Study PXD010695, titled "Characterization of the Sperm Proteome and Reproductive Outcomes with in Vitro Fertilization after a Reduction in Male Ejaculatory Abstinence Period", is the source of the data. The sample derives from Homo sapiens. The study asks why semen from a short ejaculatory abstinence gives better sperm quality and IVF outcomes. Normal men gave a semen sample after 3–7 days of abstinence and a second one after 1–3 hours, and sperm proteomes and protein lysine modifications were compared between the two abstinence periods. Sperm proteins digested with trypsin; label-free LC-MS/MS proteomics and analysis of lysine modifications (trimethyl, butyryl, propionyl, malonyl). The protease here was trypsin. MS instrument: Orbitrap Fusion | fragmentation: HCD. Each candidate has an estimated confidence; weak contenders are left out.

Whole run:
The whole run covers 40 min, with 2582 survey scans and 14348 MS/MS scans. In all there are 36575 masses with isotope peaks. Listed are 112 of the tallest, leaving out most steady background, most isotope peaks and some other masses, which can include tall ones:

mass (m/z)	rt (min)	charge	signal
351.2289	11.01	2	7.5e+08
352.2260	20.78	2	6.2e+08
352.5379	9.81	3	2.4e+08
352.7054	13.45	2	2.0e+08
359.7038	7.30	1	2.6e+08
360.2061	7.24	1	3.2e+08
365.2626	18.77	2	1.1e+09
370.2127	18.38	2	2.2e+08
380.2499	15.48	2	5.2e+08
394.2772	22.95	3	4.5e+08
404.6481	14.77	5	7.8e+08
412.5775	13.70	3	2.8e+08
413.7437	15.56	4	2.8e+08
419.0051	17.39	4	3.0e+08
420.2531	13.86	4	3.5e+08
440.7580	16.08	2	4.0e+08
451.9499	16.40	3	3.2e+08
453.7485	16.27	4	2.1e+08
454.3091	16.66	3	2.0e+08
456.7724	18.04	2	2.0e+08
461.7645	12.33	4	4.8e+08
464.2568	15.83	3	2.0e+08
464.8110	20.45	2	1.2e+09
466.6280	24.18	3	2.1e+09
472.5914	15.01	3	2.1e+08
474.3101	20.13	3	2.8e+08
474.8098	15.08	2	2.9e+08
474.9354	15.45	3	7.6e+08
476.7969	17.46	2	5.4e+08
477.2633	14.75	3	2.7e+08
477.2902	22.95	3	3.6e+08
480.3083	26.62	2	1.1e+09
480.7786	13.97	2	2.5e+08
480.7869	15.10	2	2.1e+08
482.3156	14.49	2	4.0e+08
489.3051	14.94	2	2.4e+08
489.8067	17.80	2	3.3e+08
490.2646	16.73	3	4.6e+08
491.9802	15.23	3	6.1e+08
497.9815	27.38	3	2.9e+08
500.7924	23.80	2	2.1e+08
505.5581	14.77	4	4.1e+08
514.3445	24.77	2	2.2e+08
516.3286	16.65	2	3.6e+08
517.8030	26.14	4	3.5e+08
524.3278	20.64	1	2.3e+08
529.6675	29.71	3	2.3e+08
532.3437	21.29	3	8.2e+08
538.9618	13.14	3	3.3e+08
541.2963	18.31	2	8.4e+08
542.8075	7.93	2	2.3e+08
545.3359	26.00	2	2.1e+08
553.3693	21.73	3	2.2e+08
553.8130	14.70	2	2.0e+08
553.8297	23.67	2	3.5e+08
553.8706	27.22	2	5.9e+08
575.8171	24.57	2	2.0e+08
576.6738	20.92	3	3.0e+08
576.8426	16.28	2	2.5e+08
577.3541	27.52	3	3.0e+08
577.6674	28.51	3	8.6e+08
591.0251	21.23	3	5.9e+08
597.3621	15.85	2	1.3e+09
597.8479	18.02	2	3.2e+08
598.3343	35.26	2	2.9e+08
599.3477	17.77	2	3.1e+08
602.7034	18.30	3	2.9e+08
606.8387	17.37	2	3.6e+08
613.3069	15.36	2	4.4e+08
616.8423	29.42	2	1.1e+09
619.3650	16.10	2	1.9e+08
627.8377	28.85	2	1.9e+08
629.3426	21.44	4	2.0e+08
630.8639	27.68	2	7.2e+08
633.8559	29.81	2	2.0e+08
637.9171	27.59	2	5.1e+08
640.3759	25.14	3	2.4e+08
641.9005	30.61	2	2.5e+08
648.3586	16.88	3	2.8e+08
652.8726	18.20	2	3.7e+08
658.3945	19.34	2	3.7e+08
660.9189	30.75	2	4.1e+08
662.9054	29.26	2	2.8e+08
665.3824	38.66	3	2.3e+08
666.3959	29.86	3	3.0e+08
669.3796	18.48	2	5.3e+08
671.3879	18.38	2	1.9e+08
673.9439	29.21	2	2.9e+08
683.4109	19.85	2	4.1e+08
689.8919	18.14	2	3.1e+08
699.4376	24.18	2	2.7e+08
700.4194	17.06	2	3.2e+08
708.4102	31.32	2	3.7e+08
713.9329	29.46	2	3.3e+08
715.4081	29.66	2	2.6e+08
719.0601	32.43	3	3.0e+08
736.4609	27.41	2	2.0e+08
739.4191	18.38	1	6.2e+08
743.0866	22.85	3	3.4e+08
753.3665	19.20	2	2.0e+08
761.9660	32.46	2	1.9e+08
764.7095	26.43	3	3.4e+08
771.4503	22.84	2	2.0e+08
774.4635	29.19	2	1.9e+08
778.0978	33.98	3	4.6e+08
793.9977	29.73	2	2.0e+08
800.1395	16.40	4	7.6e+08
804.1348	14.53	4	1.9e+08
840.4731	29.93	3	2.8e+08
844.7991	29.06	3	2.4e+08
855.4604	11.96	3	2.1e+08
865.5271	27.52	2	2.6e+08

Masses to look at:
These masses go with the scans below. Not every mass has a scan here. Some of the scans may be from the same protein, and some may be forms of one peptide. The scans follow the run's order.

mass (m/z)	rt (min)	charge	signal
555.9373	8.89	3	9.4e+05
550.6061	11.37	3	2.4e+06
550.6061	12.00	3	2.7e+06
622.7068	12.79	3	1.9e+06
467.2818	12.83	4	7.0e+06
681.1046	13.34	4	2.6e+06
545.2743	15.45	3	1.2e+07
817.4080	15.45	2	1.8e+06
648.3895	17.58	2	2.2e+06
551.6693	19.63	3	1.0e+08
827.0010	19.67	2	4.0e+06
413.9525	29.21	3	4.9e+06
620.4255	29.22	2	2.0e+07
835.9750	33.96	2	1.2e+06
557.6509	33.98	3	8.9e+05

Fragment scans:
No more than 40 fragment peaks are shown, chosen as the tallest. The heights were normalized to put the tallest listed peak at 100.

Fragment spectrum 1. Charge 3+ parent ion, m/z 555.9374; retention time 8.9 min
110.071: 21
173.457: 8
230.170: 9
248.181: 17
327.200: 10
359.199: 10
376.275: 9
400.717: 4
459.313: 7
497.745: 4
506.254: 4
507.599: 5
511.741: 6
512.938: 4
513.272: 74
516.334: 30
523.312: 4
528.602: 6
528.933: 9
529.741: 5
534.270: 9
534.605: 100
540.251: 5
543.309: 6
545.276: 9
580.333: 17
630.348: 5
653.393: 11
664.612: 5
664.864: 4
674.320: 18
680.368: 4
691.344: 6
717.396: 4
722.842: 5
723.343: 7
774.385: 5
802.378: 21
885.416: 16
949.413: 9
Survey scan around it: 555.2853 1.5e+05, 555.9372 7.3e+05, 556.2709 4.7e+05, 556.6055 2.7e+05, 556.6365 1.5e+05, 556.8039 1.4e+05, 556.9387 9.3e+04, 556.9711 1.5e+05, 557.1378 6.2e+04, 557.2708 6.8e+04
Ion assignments: 110.071 -> imm. H, 230.170 -> cleaved tag, 327.200 -> y4-CH4SO 2+, 359.199 -> y4 2+, 376.275 -> y1, 459.313 -> y2-CH4SO, 516.334 -> y3-CH4SO, 523.312 -> y2, 534.605 -> p-CH4SO 3+, 545.276 -> b3, 580.333 -> y3, 653.393 -> y4-CH4SO, 674.320 -> b4, 717.396 -> y4, 774.385 -> a5, 802.378 -> b5, 885.416 -> b6-CH4SO, 949.413 -> b6
Ranking:
- [TMT6plex]-DAEEQM[Oxidation]HGM[Oxidation]K[TMT6plex] (confidence 99%)

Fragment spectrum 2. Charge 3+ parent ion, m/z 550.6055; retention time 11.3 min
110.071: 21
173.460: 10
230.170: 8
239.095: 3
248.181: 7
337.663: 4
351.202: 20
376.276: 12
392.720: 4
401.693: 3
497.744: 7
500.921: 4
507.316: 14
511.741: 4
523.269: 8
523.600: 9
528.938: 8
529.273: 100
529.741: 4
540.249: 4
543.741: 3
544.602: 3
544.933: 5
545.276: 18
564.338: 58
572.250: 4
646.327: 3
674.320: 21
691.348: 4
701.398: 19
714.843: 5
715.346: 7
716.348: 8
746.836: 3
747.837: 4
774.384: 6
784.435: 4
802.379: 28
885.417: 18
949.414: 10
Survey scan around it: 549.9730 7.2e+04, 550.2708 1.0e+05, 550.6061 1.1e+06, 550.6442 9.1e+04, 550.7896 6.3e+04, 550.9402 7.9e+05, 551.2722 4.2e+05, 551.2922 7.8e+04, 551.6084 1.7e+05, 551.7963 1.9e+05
Relative to scan 1, this peptide measures about 16.00 Da lighter. Recurring here: that scan's b3, b4, b5, b6 and y1. Moved by the same mass, divided by the ion's charge: scan 1's y2 to 507.316, y3 to 564.338, y4 to 701.398, y4 2+ to 351.202.
Ion assignments: 110.071 -> imm. H, 230.170 -> cleaved tag, 351.202 -> y4 2+, 376.276 -> y1, 507.316 -> y2, 529.273 -> p-CH4SO 3+, 543.741 -> b7 2+, 544.602 -> p-H2O 3+, 544.933 -> p-NH3 3+, 545.276 -> b3, 564.338 -> y3, 572.250 -> b8 2+, 646.327 -> a4, 674.320 -> b4, 701.398 -> y4, 774.384 -> a5, 784.435 -> y5-CH4SO, 802.379 -> b5, 885.417 -> b6-CH4SO, 949.414 -> b6
Ranking:
- [TMT6plex]-DAEEQM[Oxidation]HGMK[TMT6plex] (confidence 99%)

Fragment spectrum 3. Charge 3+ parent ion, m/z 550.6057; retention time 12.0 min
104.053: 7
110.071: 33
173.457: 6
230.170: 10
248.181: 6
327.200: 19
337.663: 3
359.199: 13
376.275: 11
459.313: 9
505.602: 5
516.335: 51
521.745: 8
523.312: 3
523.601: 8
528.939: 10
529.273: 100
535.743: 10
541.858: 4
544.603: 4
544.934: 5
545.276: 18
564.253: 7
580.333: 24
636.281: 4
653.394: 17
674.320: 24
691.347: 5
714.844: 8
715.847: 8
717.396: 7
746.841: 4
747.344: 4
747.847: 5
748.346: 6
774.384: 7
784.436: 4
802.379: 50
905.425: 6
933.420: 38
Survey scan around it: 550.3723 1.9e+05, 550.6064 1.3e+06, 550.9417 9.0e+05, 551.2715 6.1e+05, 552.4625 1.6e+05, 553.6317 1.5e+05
The same precursor as scan 2. A modification may sit on another residue here, which would move the fragments between the two sites. The peaks in common include scan 2's b3, b4, b5 and y1.
Ion assignments: 104.053 -> imm. M, 110.071 -> imm. H, 230.170 -> cleaved tag, 327.200 -> y4-CH4SO 2+, 359.199 -> y4 2+, 376.275 -> y1, 459.313 -> y2-CH4SO, 516.335 -> y3-CH4SO, 523.312 -> y2, 529.273 -> p-CH4SO 3+, 535.743 -> b7 2+, 544.603 -> p-H2O 3+, 544.934 -> p-NH3 3+, 545.276 -> b3, 564.253 -> b8 2+, 580.333 -> y3, 653.394 -> y4-CH4SO, 674.320 -> b4, 717.396 -> y4, 774.384 -> a5, 784.436 -> y5-CH4SO, 802.379 -> b5, 905.425 -> a6, 933.420 -> b6
Ranking:
- [TMT6plex]-DAEEQMHGM[Oxidation]K[TMT6plex] (confidence 99%)

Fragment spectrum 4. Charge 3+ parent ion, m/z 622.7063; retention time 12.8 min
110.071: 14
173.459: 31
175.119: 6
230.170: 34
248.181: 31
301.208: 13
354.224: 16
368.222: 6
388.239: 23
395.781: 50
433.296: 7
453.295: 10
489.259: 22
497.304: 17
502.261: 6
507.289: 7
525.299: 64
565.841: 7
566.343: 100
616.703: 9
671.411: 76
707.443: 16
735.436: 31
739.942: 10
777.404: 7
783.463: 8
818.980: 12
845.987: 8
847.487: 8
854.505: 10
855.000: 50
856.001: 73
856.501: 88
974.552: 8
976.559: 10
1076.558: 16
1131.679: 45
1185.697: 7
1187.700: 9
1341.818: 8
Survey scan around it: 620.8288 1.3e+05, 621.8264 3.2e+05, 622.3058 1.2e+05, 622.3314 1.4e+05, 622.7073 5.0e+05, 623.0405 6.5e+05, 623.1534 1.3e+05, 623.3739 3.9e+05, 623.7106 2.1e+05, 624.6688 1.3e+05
Ion assignments: 110.071 -> imm. H, 230.170 -> cleaved tag, 301.208 -> b1, 368.222 -> b5 2+, 388.239 -> b2, 395.781 -> y3 2+, 433.296 -> y2, 453.295 -> y4 2+, 497.304 -> a3, 507.289 -> b3-H2O, 525.299 -> b3, 566.343 -> y6 2+, 616.703 -> p-H2O 3+, 671.411 -> y8 2+, 707.443 -> a5, 735.436 -> b5, 739.942 -> y9 2+, 783.463 -> y10 2+, 1076.558 -> b8, 1131.679 -> y6, 1341.818 -> y8
Ranking:
- [TMT6plex]-ASHPIPEDK[TMT6plex]GK[TMT6plex] (confidence 99%)

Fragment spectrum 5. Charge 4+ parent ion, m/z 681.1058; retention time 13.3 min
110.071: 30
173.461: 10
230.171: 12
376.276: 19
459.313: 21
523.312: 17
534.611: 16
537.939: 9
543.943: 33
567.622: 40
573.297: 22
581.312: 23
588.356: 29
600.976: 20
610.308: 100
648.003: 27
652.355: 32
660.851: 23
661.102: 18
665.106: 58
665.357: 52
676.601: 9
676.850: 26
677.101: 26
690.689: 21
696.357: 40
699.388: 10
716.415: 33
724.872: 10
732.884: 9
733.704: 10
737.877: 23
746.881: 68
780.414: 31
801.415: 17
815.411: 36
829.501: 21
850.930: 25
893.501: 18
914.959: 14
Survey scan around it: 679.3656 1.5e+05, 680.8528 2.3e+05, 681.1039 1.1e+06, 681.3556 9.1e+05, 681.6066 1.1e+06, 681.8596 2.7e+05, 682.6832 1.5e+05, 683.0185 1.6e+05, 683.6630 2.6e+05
Ion assignments: 110.071 -> imm. H, 230.171 -> cleaved tag, 376.276 -> y1, 459.313 -> y2-CH4SO, 523.312 -> y2, 543.943 -> b10 3+, 567.622 -> b11 3+, 581.312 -> b6 2+, 588.356 -> y3-CH4SO, 610.308 -> b12 3+, 648.003 -> b13 3+, 652.355 -> y3, 665.106 -> p-CH4SO 4+, 665.357 -> p-CH4SO 4+ 13C, 676.601 -> p-H2O 4+, 676.850 -> p-NH3 4+, 677.101 -> p-NH3 4+ 13C, 690.689 -> b14 3+, 696.357 -> b8 2+, 716.415 -> y4-CH4SO, 733.704 -> b15 3+, 737.877 -> b9-H2O 2+, 746.881 -> b9 2+, 780.414 -> y4, 815.411 -> b10 2+, 829.501 -> y5-CH4SO, 850.930 -> b11 2+, 893.501 -> y5, 914.959 -> b12 2+
Ranking:
- [TMT6plex]-ESNEK[TMT6plex]DTETHAQLQEM[Oxidation]K[TMT6plex] (confidence 99%)

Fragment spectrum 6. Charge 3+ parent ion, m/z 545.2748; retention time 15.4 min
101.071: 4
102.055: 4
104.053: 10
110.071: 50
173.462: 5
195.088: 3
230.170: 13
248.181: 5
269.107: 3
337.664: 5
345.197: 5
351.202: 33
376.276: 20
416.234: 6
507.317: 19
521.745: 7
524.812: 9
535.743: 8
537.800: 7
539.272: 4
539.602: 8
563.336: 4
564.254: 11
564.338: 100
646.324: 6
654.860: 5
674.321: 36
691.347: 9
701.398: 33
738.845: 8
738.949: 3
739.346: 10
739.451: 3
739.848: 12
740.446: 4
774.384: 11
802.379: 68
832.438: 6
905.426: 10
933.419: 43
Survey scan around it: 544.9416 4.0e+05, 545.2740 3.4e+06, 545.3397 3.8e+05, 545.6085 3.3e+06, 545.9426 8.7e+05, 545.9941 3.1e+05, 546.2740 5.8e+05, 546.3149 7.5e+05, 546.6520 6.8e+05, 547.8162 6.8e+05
Compared with scan 2, the neutral mass is about 15.99 Da lighter. The peaks in common include that scan's b4, b5, y1, y2, y3, y4 and y4 2+. Moved by the same mass, divided by the ion's charge: that scan's b6 to 933.419, b7 2+ to 535.743, b8 2+ to 564.254.
Ion assignments: 101.071 -> imm. Q, 102.055 -> imm. E, 104.053 -> imm. M, 110.071 -> imm. H, 195.088 -> internal-HG, 230.170 -> cleaved tag, 269.107 -> internal-MH, 345.197 -> b1, 351.202 -> y4 2+, 376.276 -> y1, 416.234 -> b2, 507.317 -> y2, 535.743 -> b7 2+, 539.272 -> p-H2O 3+, 539.602 -> p-NH3 3+, 564.254 -> b8 2+, 564.338 -> y3, 646.324 -> a4, 674.321 -> b4, 701.398 -> y4, 774.384 -> a5, 802.379 -> b5, 832.438 -> y5, 905.426 -> a6, 933.419 -> b6
Ranking:
- [TMT6plex]-DAEEQMHGMK[TMT6plex] (confidence 99%)

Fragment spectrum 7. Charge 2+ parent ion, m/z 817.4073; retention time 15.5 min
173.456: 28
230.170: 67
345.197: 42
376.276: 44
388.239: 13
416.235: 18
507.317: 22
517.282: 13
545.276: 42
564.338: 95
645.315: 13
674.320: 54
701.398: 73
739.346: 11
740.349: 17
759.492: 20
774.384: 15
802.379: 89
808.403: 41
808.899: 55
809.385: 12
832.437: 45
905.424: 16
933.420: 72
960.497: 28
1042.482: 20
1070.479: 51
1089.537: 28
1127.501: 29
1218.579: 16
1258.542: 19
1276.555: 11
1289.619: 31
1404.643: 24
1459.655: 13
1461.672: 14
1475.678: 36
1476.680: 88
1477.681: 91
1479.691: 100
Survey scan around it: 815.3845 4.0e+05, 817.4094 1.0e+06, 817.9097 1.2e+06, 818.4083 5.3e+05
Same neutral mass as scan 6, in a different charge state and at about the same time. Shared peaks include that scan's b4, b5, b6, y1, y2, y3, y4 and y5.
Ion assignments: 230.170 -> cleaved tag, 345.197 -> b1, 376.276 -> y1, 388.239 -> a2, 416.235 -> b2, 507.317 -> y2, 517.282 -> a3, 545.276 -> b3, 564.338 -> y3, 645.315 -> y9 2+, 674.320 -> b4, 701.398 -> y4, 774.384 -> a5, 802.379 -> b5, 808.403 -> p-H2O 2+, 808.899 -> p-NH3 2+, 832.437 -> y5, 905.424 -> a6, 933.420 -> b6, 960.497 -> y6, 1042.482 -> a7, 1070.479 -> b7, 1089.537 -> y7, 1127.501 -> b8, 1218.579 -> y8, 1258.542 -> b9, 1289.619 -> y9
Ranking:
- [TMT6plex]-DAEEQMHGMK[TMT6plex] (confidence 99%)

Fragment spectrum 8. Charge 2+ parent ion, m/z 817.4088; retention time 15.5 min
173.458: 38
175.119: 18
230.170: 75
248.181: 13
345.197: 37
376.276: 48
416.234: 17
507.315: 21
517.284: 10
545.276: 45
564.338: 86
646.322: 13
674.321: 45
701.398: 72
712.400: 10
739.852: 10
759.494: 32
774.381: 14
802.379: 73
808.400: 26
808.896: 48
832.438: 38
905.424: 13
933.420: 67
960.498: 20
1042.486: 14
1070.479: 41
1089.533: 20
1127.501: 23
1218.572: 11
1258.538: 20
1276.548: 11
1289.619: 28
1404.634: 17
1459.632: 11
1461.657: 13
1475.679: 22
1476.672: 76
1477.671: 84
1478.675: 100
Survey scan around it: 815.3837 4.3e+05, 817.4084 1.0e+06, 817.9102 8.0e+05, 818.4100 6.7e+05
Same neutral mass as scan 6, in a different charge state and at about the same time. Recurring here: that scan's b4, b5, b6, y1, y2, y3, y4 and y5.
Ion assignments: 230.170 -> cleaved tag, 345.197 -> b1, 376.276 -> y1, 416.234 -> b2, 507.315 -> y2, 517.284 -> a3, 545.276 -> b3, 564.338 -> y3, 646.322 -> a4, 674.321 -> b4, 701.398 -> y4, 774.381 -> a5, 802.379 -> b5, 808.400 -> p-H2O 2+, 808.896 -> p-NH3 2+, 832.438 -> y5, 905.424 -> a6, 933.420 -> b6, 960.498 -> y6, 1042.486 -> a7, 1070.479 -> b7, 1089.533 -> y7, 1127.501 -> b8, 1218.572 -> y8, 1258.538 -> b9, 1289.619 -> y9
Ranking:
- [TMT6plex]-DAEEQMHGMK[TMT6plex] (confidence 99%)

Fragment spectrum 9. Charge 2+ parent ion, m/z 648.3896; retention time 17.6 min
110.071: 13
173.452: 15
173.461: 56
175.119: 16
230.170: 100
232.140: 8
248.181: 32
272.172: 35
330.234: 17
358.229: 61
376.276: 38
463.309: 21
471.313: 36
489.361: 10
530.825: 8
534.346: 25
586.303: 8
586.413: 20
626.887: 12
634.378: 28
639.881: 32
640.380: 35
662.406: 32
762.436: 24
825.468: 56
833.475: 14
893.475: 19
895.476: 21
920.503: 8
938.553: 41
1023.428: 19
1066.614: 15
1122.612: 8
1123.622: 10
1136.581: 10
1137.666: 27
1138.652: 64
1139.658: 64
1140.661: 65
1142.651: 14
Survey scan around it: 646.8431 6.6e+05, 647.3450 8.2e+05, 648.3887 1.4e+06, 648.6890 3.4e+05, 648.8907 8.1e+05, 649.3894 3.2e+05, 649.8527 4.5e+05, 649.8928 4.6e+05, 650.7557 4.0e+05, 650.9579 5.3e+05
Ion assignments: 230.170 -> cleaved tag, 330.234 -> a1, 358.229 -> b1, 376.276 -> y1, 463.309 -> y2, 471.313 -> b2, 534.346 -> y3, 634.378 -> b3, 639.881 -> p-NH3 2+, 640.380 -> p-NH3 2+ 13C, 662.406 -> y4, 762.436 -> b4, 825.468 -> y5, 833.475 -> b5, 920.503 -> b6, 938.553 -> y6
Ranking:
- [TMT6plex]-QLYQASK[TMT6plex] (confidence 99%)

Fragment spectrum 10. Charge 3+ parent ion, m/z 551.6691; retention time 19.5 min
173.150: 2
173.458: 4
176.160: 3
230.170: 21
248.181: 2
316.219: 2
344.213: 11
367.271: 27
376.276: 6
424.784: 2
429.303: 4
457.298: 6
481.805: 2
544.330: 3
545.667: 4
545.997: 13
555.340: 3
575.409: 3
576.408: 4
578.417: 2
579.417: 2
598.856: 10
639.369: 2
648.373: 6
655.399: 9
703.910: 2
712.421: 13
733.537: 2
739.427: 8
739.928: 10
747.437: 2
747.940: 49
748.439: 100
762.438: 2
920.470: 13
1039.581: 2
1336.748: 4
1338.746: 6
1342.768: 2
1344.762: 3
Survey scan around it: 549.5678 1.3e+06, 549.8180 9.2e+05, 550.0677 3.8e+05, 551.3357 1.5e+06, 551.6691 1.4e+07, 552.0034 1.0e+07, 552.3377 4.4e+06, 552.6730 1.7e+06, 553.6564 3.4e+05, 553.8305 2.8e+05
Ion assignments: 230.170 -> cleaved tag, 316.219 -> a1, 344.213 -> b1, 367.271 -> y2 2+, 376.276 -> y1, 424.784 -> y3 2+, 429.303 -> a2, 457.298 -> b2, 481.805 -> y4 2+, 544.330 -> b3, 545.667 -> p-H2O 3+, 545.997 -> p-NH3 3+, 555.340 -> y5 2+, 598.856 -> y6 2+, 639.369 -> b7 2+, 655.399 -> y7 2+, 733.537 -> y2, 920.470 -> b6
Ranking:
- [TMT6plex]-NISFNDK[TMT6plex]K[TMT6plex] (confidence 99%)

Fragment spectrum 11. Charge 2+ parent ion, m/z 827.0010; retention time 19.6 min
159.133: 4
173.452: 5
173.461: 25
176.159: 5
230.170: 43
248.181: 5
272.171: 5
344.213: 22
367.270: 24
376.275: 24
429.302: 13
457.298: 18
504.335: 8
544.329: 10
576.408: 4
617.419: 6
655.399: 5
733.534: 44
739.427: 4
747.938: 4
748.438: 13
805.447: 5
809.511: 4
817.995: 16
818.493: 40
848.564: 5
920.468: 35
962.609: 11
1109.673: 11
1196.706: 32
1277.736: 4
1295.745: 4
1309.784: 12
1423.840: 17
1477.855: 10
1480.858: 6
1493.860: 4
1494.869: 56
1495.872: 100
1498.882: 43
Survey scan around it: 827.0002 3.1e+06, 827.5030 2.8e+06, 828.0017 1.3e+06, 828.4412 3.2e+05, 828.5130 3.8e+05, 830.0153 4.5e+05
Same neutral mass as scan 10, in a different charge state and at about the same time. The peaks in common include scan 10's b1, b2, b3, b6, y1, y2 and y7 2+.
Ion assignments: 230.170 -> cleaved tag, 344.213 -> b1, 376.275 -> y1, 429.302 -> a2, 457.298 -> b2, 544.329 -> b3, 655.399 -> y7 2+, 733.534 -> y2, 805.447 -> b5, 817.995 -> p-H2O 2+, 818.493 -> p-NH3 2+, 848.564 -> y3, 920.468 -> b6, 962.609 -> y4, 1109.673 -> y5, 1196.706 -> y6, 1277.736 -> b7, 1309.784 -> y7
Ranking:
- [TMT6plex]-NISFNDK[TMT6plex]K[TMT6plex] (confidence 99%)

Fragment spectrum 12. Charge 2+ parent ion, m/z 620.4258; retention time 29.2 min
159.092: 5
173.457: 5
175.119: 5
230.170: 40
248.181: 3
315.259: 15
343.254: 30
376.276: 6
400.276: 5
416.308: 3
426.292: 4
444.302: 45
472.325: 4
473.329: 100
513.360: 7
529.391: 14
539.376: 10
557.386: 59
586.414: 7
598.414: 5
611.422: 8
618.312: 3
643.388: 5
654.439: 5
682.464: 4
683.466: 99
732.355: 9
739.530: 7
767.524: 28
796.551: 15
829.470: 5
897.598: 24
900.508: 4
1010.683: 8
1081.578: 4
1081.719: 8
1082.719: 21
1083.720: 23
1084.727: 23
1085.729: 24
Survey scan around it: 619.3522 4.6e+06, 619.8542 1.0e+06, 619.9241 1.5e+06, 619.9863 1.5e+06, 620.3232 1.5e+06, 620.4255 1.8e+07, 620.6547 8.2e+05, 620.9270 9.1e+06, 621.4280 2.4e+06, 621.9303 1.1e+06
Ion assignments: 230.170 -> cleaved tag, 315.259 -> a1, 343.254 -> b1, 376.276 -> y1, 416.308 -> a2, 426.292 -> b2-H2O, 444.302 -> b2, 473.329 -> y2, 529.391 -> a3, 539.376 -> b3-H2O, 557.386 -> b3, 586.414 -> y3, 611.422 -> p-H2O 2+, 654.439 -> b4, 683.466 -> y4, 739.530 -> a5, 767.524 -> b5, 796.551 -> y5, 897.598 -> y6
Ranking:
- [TMT6plex]-LTLPLPK[TMT6plex] (confidence 95%)

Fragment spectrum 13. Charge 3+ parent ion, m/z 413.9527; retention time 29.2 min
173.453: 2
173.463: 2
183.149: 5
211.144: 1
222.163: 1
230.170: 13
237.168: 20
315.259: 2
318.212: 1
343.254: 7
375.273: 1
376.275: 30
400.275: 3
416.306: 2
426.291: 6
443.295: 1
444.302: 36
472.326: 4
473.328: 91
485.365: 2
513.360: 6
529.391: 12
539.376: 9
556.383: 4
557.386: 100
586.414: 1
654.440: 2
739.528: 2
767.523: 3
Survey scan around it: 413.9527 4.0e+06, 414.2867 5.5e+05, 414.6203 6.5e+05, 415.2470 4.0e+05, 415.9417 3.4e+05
The same neutral mass as scan 12, at another charge and at about the same time. Shared peaks include that scan's b1, b2, b3, b4, b5, y1, y2 and y3.
Ion assignments: 183.149 -> internal-LP-CO, 211.144 -> internal-LP, 230.170 -> cleaved tag, 237.168 -> y2 2+, 315.259 -> a1, 343.254 -> b1, 376.275 -> y1, 416.306 -> a2, 426.291 -> b2-H2O, 444.302 -> b2, 473.328 -> y2, 529.391 -> a3, 539.376 -> b3-H2O, 557.386 -> b3, 586.414 -> y3, 654.440 -> b4, 739.528 -> a5, 767.523 -> b5
Ranking:
- [TMT6plex]-LTLPLPK[TMT6plex] (confidence 95%)

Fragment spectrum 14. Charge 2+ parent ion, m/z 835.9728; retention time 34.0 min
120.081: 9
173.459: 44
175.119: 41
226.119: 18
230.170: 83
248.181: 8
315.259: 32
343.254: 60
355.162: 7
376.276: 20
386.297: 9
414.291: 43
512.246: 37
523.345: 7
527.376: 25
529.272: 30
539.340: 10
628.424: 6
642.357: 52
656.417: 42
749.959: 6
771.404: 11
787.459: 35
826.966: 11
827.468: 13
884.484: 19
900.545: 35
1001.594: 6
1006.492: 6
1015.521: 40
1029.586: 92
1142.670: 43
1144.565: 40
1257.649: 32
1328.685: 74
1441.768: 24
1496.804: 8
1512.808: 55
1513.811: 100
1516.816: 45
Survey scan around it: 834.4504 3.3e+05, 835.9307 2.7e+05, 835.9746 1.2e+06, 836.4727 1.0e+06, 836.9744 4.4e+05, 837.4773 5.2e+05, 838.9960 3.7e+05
Ion assignments: 175.119 -> y1, 226.119 -> internal-PQ, 230.170 -> cleaved tag, 315.259 -> a1, 343.254 -> b1, 355.162 -> internal-PQE, 386.297 -> a2, 414.291 -> b2, 512.246 -> y4-NH3, 527.376 -> b3, 529.272 -> y4, 628.424 -> a4, 642.357 -> y5, 656.417 -> b4, 771.404 -> y6, 787.459 -> b5, 826.966 -> p-H2O 2+, 827.468 -> p-H2O 2+ 13C, 884.484 -> y7, 900.545 -> b6, 1001.594 -> a7, 1015.521 -> y8, 1029.586 -> b7, 1142.670 -> b8, 1144.565 -> y9, 1257.649 -> y10, 1328.685 -> y11
Ranking:
- [TMT6plex]-LALEMLELPQER (confidence 99%)

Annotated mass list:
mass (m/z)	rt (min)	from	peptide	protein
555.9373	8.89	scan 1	[TMT6plex]-DAEEQM[Oxidation]HGM[Oxidation]K[TMT6plex]	CCDC136
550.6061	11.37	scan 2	[TMT6plex]-DAEEQM[Oxidation]HGMK[TMT6plex]	CCDC136
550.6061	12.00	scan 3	[TMT6plex]-DAEEQMHGM[Oxidation]K[TMT6plex]	CCDC136
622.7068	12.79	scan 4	[TMT6plex]-ASHPIPEDK[TMT6plex]GK[TMT6plex]	CCDC136
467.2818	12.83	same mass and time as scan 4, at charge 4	[TMT6plex]-ASHPIPEDK[TMT6plex]GK[TMT6plex]	CCDC136
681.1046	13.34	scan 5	[TMT6plex]-ESNEK[TMT6plex]DTETHAQLQEM[Oxidation]K[TMT6plex]	CCDC136
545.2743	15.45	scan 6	[TMT6plex]-DAEEQMHGMK[TMT6plex]	CCDC136
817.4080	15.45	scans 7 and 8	[TMT6plex]-DAEEQMHGMK[TMT6plex]	CCDC136
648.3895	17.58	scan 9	[TMT6plex]-QLYQASK[TMT6plex]	CCDC136
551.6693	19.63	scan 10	[TMT6plex]-NISFNDK[TMT6plex]K[TMT6plex]	EZR (or a close relative)
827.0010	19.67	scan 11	[TMT6plex]-NISFNDK[TMT6plex]K[TMT6plex]	EZR (or a close relative)
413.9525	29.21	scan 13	[TMT6plex]-LTLPLPK[TMT6plex]	CCDC136 (or a close relative)
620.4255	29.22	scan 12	[TMT6plex]-LTLPLPK[TMT6plex]	CCDC136 (or a close relative)
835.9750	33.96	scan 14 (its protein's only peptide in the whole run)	[TMT6plex]-LALEMLELPQER	PPFIBP2 (rests on one peptide)
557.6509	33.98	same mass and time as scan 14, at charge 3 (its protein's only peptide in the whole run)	[TMT6plex]-LALEMLELPQER	PPFIBP2 (rests on one peptide)

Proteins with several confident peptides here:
- Scans 1, 2, 3, 4, 5, 6, 7, 8, 9, 12 and 13: 5 peptides of Coiled-coil domain-containing protein 136 (CCDC136, Q96JN2). These scans cover residues 305-314, 469-492, 521-531 and 588-594 of its 1154 residues. 1 of the peptides could also come from a close relative.